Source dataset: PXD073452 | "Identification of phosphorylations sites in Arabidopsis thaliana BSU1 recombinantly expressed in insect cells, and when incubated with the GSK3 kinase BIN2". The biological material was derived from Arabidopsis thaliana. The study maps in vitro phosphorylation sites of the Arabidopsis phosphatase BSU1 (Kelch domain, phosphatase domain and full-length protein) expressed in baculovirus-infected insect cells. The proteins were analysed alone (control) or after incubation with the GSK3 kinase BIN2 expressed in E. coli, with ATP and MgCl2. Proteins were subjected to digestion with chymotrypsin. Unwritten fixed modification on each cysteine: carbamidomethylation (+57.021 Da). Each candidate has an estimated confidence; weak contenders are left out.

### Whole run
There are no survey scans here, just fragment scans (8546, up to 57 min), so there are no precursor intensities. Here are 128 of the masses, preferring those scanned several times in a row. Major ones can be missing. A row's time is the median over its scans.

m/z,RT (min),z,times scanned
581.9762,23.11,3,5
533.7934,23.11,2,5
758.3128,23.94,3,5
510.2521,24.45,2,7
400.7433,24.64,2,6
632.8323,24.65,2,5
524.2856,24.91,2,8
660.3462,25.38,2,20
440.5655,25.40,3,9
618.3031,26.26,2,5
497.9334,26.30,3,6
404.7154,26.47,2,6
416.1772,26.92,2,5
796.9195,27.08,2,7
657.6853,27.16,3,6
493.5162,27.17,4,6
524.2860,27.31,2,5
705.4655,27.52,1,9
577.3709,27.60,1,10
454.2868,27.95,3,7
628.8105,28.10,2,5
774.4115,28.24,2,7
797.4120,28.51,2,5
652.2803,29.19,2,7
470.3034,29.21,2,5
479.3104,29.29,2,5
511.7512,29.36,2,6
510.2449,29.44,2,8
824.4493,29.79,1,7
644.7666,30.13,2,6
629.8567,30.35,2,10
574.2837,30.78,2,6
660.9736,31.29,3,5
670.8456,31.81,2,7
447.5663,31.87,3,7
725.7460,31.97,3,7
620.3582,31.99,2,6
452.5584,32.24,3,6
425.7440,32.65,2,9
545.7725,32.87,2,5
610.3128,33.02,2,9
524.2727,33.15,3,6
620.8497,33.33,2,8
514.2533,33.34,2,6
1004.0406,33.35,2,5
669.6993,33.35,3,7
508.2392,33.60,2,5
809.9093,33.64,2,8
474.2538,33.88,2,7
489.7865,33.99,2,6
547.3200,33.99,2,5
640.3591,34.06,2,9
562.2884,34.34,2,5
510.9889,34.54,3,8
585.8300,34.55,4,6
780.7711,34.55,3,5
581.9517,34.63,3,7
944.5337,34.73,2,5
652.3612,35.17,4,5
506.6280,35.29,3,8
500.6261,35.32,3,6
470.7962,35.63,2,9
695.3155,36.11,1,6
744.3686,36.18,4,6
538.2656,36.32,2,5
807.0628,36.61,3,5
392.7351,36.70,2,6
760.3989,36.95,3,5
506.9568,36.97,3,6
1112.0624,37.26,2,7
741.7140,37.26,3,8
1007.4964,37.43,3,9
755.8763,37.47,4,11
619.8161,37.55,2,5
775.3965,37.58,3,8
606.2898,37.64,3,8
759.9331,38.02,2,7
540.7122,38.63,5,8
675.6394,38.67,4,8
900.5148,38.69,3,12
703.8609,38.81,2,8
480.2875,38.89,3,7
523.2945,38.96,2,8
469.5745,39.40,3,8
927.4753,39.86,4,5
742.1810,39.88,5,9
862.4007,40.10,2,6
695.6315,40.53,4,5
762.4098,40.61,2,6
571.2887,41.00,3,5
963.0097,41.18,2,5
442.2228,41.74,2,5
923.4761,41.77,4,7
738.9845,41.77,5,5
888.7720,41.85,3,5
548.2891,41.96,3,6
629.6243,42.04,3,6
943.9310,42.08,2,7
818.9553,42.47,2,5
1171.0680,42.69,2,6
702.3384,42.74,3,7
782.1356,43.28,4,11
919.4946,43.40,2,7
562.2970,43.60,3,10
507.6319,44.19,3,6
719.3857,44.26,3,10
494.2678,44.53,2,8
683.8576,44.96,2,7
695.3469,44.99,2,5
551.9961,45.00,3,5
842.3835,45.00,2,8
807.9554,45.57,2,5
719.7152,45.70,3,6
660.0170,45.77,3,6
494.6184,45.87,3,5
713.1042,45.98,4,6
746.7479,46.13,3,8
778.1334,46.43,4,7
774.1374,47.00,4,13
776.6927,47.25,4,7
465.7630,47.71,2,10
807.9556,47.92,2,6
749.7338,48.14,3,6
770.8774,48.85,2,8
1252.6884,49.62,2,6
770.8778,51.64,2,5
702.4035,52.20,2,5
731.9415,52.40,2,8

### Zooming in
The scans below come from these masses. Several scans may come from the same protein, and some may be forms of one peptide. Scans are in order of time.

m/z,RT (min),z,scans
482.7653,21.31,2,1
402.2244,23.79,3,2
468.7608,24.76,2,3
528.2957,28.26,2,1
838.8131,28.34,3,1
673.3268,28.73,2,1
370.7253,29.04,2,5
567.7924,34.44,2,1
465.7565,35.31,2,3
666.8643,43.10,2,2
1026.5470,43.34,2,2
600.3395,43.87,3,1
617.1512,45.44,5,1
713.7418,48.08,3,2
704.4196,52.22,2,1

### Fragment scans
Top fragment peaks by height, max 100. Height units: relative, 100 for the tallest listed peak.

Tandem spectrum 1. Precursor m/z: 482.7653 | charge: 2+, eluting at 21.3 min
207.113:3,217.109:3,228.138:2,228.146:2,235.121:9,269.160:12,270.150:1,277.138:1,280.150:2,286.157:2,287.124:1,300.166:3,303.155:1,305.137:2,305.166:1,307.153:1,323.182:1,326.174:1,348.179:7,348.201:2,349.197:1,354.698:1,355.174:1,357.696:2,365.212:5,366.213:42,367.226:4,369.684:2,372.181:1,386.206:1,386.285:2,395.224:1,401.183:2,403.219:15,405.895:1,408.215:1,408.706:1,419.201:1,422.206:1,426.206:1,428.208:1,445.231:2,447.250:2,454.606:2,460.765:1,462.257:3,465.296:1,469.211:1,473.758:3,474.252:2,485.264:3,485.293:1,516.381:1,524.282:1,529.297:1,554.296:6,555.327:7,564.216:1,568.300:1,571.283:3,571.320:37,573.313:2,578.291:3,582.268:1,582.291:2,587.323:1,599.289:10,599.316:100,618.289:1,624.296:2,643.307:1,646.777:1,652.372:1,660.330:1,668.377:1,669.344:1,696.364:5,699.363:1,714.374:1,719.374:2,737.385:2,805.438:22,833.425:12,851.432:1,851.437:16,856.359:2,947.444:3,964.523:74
Best hit: ARHPHPHL, confident
From: Kappa-casein (CSN3, P02668, Bos taurus), a common contaminant
Ion assignments:
228.146	b_2
235.121	internal HP
269.160	y_2
300.166	b_5²⁺
348.179	b_3-NH3
348.201	y_3-H2O
365.212	b_3
366.213	y_3
372.181	internal HPH
408.215	b_7-H2O²⁺
408.706	b_7-NH3²⁺
445.231	b_4-NH3
447.250	y_7²⁺
462.257	b_4
473.758	prec-H2O²⁺
474.252	prec-NH3²⁺
485.264	y_4-H2O
571.320	a_5
582.291	b_5-NH3
599.316	b_5
668.377	a_6
696.364	b_6
737.385	y_6
805.438	a_7
833.425	b_7
964.523	prec

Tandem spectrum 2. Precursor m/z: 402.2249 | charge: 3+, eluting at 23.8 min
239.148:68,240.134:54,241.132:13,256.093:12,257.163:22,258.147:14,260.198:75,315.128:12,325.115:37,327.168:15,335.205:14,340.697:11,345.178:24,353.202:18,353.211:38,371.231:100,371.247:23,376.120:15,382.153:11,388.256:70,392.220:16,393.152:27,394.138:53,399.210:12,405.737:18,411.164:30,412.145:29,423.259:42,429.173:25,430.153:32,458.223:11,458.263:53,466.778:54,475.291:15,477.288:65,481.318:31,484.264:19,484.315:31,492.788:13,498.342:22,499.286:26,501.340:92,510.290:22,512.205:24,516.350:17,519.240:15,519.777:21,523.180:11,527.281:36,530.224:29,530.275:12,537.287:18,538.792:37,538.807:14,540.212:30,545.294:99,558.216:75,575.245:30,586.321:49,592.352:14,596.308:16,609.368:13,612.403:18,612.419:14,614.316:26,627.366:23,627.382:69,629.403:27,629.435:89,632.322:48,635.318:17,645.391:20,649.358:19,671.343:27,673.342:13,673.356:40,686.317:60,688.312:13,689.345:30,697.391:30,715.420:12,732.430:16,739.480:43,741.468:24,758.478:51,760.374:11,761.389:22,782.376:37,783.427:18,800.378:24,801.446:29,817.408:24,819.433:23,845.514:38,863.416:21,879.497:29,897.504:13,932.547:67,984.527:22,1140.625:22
Best hit: unassigned

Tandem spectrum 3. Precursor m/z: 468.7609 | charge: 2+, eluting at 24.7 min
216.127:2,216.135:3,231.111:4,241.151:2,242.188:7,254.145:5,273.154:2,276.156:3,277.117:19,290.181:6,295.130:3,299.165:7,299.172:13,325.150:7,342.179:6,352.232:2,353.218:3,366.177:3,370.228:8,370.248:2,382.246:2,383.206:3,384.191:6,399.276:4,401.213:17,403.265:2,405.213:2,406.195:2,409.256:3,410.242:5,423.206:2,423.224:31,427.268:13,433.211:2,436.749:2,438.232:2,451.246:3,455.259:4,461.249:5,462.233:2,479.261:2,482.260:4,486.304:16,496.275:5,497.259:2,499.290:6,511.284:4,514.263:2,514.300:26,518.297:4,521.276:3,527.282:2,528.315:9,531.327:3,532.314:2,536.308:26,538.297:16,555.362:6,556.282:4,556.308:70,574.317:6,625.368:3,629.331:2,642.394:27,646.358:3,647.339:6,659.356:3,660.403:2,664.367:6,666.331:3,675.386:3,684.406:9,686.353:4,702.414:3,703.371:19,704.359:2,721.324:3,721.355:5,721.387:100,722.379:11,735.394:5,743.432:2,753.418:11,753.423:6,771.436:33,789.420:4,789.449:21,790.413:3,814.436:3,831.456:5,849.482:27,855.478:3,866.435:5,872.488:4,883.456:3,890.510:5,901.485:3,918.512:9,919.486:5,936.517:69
Best hit: not identified

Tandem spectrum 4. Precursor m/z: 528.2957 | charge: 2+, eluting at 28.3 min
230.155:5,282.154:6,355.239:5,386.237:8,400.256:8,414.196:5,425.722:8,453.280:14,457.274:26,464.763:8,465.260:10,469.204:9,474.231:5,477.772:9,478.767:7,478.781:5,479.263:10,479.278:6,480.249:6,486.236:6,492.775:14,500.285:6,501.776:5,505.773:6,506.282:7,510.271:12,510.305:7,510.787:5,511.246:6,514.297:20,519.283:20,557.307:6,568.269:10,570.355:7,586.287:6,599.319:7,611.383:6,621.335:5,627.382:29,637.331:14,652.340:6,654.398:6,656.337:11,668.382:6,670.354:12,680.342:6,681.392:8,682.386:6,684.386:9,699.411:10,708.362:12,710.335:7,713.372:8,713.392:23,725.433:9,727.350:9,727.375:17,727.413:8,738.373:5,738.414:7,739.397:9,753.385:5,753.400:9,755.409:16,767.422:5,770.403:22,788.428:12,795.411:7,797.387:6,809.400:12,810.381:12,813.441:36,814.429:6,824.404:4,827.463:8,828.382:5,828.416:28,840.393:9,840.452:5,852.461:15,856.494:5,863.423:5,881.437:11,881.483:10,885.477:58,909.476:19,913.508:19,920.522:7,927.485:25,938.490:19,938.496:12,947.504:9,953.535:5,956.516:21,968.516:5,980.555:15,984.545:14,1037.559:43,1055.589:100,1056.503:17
Best hit: unknown

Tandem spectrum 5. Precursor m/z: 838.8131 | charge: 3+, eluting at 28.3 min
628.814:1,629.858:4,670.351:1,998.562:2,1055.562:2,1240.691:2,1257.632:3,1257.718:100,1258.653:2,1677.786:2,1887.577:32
Best hit: QQLKTTRSRTGKTPIRSWEKL, possible
From: CCHC-type domain-containing protein (AXX17_ATUG01780, A0A178U600), if the peptide is right
Ion assignments:
1240.691	b_11-NH3
1257.718	b_11

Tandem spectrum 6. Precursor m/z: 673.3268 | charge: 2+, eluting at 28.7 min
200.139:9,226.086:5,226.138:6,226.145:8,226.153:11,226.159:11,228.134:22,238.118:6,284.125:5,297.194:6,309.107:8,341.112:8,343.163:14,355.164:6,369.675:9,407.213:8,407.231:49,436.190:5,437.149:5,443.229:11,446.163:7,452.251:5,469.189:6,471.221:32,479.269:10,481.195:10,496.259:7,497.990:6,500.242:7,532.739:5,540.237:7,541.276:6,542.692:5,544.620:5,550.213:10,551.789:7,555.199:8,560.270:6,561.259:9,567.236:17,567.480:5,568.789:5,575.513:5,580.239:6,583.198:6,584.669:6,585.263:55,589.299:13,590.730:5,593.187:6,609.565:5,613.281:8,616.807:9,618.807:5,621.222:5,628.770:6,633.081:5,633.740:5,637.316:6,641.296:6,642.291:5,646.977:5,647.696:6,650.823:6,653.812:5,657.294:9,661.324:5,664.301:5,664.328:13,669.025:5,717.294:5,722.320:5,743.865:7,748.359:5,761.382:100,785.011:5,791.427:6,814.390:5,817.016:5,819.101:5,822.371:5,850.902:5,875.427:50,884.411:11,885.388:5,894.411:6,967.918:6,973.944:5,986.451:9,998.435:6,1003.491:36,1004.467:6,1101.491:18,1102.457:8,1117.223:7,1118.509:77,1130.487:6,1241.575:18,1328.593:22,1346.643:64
Best hit: NLDQNGNNTRSL, probable
From: Agamous-like MADS-box protein AGL103 (AGL103, Q9LSB2)
Ion assignments:
200.139	a_2
228.134	b_2
343.163	b_3
471.221	b_4
585.263	b_5
642.291	b_6
664.328	prec-H2O²⁺
761.382	y_7
875.427	y_8
986.451	y_9-NH3
1003.491	y_9
1101.491	y_10-NH3
1118.509	y_10

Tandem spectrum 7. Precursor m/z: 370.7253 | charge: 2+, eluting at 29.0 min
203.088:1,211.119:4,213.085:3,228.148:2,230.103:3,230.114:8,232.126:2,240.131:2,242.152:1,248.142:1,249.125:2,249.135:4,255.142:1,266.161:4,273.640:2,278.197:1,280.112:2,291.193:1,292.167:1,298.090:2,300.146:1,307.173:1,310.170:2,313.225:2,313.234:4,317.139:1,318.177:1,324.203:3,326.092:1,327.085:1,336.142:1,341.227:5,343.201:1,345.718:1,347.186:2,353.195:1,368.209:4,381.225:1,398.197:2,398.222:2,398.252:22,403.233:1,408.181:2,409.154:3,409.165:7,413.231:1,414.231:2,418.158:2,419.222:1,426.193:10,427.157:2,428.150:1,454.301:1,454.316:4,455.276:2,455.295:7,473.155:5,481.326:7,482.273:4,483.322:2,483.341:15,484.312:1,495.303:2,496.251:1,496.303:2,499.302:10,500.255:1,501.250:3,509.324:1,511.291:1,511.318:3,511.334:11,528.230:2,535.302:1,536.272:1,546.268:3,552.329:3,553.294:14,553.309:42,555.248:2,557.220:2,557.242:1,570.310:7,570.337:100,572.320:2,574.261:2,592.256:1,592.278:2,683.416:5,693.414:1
Best hit: GIARPNL, possible; alternatively GIARPNI, possible
I/L variants: identical fragment masses.
From: Protein REBELOTE (RBL, Q0WVH0)
Ion assignments for the leading candidate:
228.148	internal AR
242.152	b_3
343.201	y_3
381.225	b_4-NH3
398.252	b_4
482.273	y_4-NH3
495.303	b_5
499.302	y_4
553.309	y_5-NH3
570.337	y_5
683.416	y_6

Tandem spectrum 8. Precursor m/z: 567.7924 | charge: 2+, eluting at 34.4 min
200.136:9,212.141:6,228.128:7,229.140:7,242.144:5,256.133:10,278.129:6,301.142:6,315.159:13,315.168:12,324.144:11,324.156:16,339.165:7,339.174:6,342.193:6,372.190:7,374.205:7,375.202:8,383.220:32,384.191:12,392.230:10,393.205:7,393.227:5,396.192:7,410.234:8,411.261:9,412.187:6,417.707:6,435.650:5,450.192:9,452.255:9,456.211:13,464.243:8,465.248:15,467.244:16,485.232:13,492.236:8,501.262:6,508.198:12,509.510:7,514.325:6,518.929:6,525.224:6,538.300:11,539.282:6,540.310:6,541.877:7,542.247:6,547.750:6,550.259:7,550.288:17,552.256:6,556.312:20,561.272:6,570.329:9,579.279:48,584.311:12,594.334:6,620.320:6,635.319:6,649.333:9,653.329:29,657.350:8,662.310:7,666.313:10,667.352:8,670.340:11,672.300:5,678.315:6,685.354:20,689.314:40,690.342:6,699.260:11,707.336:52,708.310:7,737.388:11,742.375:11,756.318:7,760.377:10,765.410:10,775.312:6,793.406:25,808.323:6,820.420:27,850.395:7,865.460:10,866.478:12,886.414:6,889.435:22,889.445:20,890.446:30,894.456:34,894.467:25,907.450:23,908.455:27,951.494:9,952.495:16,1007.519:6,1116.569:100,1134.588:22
Best hit: unknown

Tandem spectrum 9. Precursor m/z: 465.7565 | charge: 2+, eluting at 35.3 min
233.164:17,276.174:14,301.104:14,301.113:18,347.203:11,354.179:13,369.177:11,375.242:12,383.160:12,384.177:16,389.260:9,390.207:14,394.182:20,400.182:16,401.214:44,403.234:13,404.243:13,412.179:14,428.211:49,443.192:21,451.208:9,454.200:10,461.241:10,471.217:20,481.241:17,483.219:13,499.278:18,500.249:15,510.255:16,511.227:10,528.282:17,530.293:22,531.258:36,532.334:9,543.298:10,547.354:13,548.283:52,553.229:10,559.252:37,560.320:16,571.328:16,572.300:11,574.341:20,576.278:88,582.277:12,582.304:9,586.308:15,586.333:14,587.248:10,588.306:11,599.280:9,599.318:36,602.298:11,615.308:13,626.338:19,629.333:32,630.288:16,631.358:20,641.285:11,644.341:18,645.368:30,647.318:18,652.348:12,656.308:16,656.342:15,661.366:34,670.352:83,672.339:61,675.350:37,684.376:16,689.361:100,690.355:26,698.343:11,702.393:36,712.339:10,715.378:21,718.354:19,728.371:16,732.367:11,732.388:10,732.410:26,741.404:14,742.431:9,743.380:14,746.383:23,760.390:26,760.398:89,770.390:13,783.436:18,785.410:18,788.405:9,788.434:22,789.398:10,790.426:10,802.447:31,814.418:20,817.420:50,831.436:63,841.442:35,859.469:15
Best hit: VAGEAIKGW, likely
From: hypothetical protein (AT9943_LOCUS15162, A0A7G2EYL9), if the peptide is right
Ion assignments:
390.207	y_3
428.211	b_5
574.341	y_5
743.380	y_7-NH3
760.398	y_7
814.418	y_8-NH3
831.436	y_8

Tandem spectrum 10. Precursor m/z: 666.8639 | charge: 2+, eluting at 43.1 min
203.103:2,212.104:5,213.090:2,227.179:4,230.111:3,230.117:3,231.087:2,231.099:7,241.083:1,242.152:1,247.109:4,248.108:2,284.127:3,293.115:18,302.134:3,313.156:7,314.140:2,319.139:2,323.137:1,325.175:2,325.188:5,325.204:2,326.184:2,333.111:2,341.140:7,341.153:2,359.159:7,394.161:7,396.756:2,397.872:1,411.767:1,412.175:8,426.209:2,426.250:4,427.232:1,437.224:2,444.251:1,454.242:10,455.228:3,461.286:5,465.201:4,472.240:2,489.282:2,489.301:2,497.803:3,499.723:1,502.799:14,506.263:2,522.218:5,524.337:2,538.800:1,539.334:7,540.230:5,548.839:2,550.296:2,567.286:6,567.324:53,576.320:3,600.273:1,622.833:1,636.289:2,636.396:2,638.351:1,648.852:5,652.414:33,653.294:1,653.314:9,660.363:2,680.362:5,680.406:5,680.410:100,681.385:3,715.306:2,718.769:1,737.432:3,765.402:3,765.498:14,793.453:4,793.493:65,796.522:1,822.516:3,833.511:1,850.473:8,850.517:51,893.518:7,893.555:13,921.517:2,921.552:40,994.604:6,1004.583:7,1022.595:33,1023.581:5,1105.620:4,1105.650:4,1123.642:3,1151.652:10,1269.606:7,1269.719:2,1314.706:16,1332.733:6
Best hit: RAPELLLGATEY, confident
From: hypothetical protein (AT9943_LOCUS15162, A0A7G2EYL9)
Ion assignments:
203.103	internal TE-CO
231.099	internal TE
242.152	internal LGA
284.127	internal ATE-H2O
293.115	y_2-H2O
302.134	internal ATE
325.204	b_3
359.159	internal GATE
394.161	y_3-H2O
412.175	y_3
426.250	a_4
454.242	b_4
461.286	b_9²⁺
465.201	y_4-H2O
502.799	b_10-H2O²⁺
522.218	y_5-H2O
539.334	a_5
540.230	y_5
550.296	b_5-NH3
567.324	b_5
576.320	b_11²⁺
652.414	a_6
653.314	y_6
680.410	b_6
765.498	a_7
793.493	b_7
822.516	a_8
850.517	b_8
893.555	a_9
921.552	b_9
994.604	a_10
1004.583	b_10-H2O
1022.595	b_10
1123.642	a_11
1151.652	b_11

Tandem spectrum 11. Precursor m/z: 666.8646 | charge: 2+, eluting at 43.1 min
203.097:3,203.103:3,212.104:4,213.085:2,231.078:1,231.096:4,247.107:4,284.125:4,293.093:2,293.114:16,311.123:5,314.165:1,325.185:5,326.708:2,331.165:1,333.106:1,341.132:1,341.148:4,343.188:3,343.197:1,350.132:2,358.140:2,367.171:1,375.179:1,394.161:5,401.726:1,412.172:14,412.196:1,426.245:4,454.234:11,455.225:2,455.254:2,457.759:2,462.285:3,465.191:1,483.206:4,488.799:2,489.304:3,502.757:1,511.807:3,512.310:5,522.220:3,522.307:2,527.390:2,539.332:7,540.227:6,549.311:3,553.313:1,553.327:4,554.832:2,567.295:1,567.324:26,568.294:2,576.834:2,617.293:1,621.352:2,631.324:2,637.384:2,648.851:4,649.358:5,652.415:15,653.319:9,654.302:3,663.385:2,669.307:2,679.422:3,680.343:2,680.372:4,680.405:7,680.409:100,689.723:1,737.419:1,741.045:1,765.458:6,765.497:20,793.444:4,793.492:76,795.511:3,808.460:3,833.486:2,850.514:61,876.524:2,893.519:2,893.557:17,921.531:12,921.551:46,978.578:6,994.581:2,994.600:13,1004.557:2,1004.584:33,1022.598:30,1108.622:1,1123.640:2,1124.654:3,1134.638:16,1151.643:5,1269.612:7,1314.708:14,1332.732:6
The same precursor as scan 10 and at about the same time. Recurring here: scan 10's b_7, b_8, b_9, b_10, b_11, y_3, y_5 and y_6.
Best hit: RAPELLLGATEY, confident
From: hypothetical protein (AT9943_LOCUS15162, A0A7G2EYL9)
Ion assignments:
203.103	internal TE-CO
213.085	internal TE-H2O
231.096	internal TE
293.114	y_2-H2O
311.123	y_2
343.197	internal LGAT
394.161	y_3-H2O
412.172	y_3
426.245	a_4
454.234	b_4
465.191	y_4-H2O
483.206	y_4
511.807	b_10²⁺
522.220	y_5-H2O
539.332	a_5
540.227	y_5
549.311	b_5-H2O
567.324	b_5
652.415	a_6
653.319	y_6
663.385	b_6-NH3
680.409	b_6
765.497	a_7
793.492	b_7
833.486	b_8-NH3
850.514	b_8
893.557	a_9
921.551	b_9
994.600	a_10
1004.584	b_10-H2O
1022.598	b_10
1123.640	a_11
1151.643	b_11

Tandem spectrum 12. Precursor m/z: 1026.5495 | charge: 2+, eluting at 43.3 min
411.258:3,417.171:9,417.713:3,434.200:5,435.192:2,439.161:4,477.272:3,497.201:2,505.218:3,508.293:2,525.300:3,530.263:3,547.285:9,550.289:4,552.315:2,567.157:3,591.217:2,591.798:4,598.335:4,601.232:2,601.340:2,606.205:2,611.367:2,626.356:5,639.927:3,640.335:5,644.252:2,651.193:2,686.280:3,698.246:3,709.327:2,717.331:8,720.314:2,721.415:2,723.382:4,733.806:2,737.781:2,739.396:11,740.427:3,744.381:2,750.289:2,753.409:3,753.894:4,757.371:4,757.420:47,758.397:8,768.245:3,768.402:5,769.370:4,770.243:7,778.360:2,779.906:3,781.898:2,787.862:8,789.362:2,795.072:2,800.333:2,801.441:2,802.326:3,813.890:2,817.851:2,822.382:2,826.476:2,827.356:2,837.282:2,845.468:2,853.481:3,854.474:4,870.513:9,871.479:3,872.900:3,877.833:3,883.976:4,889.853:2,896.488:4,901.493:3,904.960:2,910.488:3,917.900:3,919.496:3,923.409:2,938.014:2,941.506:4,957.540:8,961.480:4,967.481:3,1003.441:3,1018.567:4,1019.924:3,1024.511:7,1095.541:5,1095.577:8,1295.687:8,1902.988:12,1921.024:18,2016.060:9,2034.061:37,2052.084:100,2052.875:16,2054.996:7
Best hit: none found

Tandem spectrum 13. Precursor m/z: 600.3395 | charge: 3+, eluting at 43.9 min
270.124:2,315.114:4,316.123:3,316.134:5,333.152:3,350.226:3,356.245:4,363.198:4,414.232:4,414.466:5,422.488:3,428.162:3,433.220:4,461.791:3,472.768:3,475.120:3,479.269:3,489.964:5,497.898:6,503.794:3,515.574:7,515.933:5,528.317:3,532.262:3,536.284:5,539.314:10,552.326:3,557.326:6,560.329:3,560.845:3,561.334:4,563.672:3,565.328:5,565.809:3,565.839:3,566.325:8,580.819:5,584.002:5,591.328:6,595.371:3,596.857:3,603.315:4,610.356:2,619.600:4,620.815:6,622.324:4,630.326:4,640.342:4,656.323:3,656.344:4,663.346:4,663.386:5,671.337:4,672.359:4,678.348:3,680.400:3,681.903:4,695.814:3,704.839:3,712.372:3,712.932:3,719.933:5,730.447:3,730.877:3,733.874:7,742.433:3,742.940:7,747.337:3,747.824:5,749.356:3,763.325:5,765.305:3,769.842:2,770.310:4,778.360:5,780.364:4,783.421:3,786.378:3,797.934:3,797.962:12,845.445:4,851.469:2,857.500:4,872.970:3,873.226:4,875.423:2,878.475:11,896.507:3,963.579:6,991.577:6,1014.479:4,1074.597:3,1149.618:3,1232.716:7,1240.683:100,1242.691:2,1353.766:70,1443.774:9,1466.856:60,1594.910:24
Best hit: YAKPAAVRSPAQILQW, probable
From: Kappa-casein (CSN3, P02668, Bos taurus), a common contaminant
Ion assignments:
316.134	y_2-NH3
333.152	y_2
363.198	b_3
472.768	b_9²⁺
797.962	b_15²⁺
857.500	b_8
1240.683	b_12
1353.766	b_13
1466.856	b_14
1594.910	b_15

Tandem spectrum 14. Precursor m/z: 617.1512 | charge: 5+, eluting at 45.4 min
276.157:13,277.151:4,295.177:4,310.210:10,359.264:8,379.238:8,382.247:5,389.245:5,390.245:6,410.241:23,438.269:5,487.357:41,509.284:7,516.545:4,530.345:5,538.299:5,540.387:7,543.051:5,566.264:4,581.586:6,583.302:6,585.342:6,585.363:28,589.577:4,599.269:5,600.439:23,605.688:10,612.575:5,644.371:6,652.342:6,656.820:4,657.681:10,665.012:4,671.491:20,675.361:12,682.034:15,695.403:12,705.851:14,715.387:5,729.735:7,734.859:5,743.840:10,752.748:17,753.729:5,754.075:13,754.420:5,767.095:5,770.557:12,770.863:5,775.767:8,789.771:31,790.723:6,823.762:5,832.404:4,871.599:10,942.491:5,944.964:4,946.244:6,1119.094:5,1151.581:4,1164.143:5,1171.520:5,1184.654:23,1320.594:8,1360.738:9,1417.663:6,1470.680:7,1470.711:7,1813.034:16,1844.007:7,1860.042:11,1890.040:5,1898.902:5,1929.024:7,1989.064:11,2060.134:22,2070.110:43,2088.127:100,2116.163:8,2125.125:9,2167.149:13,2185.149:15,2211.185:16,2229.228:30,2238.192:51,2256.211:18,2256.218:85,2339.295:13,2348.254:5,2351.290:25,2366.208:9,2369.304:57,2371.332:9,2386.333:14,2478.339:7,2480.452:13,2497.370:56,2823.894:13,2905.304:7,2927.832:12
Best hit: none found

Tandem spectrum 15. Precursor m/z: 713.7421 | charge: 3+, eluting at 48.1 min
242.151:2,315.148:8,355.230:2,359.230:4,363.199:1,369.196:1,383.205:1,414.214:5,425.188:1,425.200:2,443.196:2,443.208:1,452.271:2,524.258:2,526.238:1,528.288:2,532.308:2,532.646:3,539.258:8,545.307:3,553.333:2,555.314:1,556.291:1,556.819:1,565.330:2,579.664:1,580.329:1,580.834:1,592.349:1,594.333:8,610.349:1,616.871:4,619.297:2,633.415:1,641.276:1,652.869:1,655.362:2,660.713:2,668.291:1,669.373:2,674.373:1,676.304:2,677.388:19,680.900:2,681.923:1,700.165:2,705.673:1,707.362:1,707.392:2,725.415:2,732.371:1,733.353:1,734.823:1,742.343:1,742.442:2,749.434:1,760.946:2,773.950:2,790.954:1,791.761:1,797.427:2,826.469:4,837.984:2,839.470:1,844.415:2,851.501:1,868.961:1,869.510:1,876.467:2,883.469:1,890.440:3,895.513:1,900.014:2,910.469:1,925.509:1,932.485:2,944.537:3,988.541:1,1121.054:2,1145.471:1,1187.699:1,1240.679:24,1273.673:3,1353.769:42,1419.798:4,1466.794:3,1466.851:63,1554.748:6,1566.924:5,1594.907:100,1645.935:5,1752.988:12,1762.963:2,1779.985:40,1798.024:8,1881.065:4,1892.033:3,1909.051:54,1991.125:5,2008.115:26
Against scan 13, this peptide measures about 340.21 Da heavier. Recurring here: scan 13's b_3, b_12, b_13, b_14 and b_15.
Best hit: YAKPAAVRSPAQILQWQVL, probable
From: Kappa-casein (CSN3, P02668, Bos taurus), a common contaminant
Ion assignments:
242.151	internal QI
315.148	internal QW
359.230	y_3
363.199	b_3
414.214	internal WQV
443.208	internal QWQ
528.288	y_4-NH3
545.307	y_4
556.291	internal LQWQ
556.819	b_11²⁺
677.388	b_13²⁺
725.415	b_14-NH3²⁺
944.537	b_9
1240.679	b_12
1353.769	b_13
1466.851	b_14
1566.924	a_15
1594.907	b_15
1762.963	b_16-H2O
1881.065	a_17
1892.033	b_17-NH3
1909.051	b_17
2008.115	b_18

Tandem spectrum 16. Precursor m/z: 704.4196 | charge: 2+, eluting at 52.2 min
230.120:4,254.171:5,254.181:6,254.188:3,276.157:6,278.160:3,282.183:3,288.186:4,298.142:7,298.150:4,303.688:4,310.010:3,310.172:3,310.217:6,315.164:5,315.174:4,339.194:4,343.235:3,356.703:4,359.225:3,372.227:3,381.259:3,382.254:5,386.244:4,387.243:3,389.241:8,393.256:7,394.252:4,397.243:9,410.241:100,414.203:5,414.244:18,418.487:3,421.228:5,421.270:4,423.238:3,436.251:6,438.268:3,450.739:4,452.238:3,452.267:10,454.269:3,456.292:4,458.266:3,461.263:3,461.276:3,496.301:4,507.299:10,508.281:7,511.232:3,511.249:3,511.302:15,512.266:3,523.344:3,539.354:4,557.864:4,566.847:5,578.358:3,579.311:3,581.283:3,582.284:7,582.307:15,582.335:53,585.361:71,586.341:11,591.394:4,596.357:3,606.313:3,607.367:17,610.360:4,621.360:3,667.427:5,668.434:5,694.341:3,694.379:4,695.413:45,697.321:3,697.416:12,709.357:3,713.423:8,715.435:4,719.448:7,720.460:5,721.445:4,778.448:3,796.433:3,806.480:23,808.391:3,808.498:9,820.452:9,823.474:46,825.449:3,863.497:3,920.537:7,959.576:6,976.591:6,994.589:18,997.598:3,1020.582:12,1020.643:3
Best hit: no peptide assigned

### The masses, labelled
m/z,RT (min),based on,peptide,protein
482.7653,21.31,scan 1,ARHPHPHL,"CSN3 of Bos taurus, a contaminant"
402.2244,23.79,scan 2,unknown,-
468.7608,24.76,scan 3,unknown,-
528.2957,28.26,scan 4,unknown,-
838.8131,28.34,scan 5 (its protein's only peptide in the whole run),QQLKTTRSRTGKTPIRSWEKL (uncertain),"CCHC-type domain-containing protein (A0A178U600), if the peptide is right (rests on one peptide)"
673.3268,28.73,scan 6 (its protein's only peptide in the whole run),NLDQNGNNTRSL,AGL103 (rests on one peptide)
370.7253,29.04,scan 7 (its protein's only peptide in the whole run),GIARPNL (I or L uncertain),RBL (rests on one peptide)
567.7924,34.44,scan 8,unknown,-
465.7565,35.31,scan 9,VAGEAIKGW (uncertain),"hypothetical protein (A0A7G2EYL9), if the peptide is right"
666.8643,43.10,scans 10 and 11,RAPELLLGATEY,hypothetical protein (A0A7G2EYL9)
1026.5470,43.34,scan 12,unknown,-
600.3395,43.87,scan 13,YAKPAAVRSPAQILQW,"CSN3 of Bos taurus, a contaminant"
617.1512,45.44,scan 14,unknown,-
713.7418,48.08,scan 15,YAKPAAVRSPAQILQWQVL,"CSN3 of Bos taurus, a contaminant"
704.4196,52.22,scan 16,unknown,-

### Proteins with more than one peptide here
- Scans 1, 13 and 15: 3 peptides of Kappa-casein (CSN3, P02668, Bos taurus), a common contaminant. These scans cover residues 82-100 and 117-124 of its 190 residues.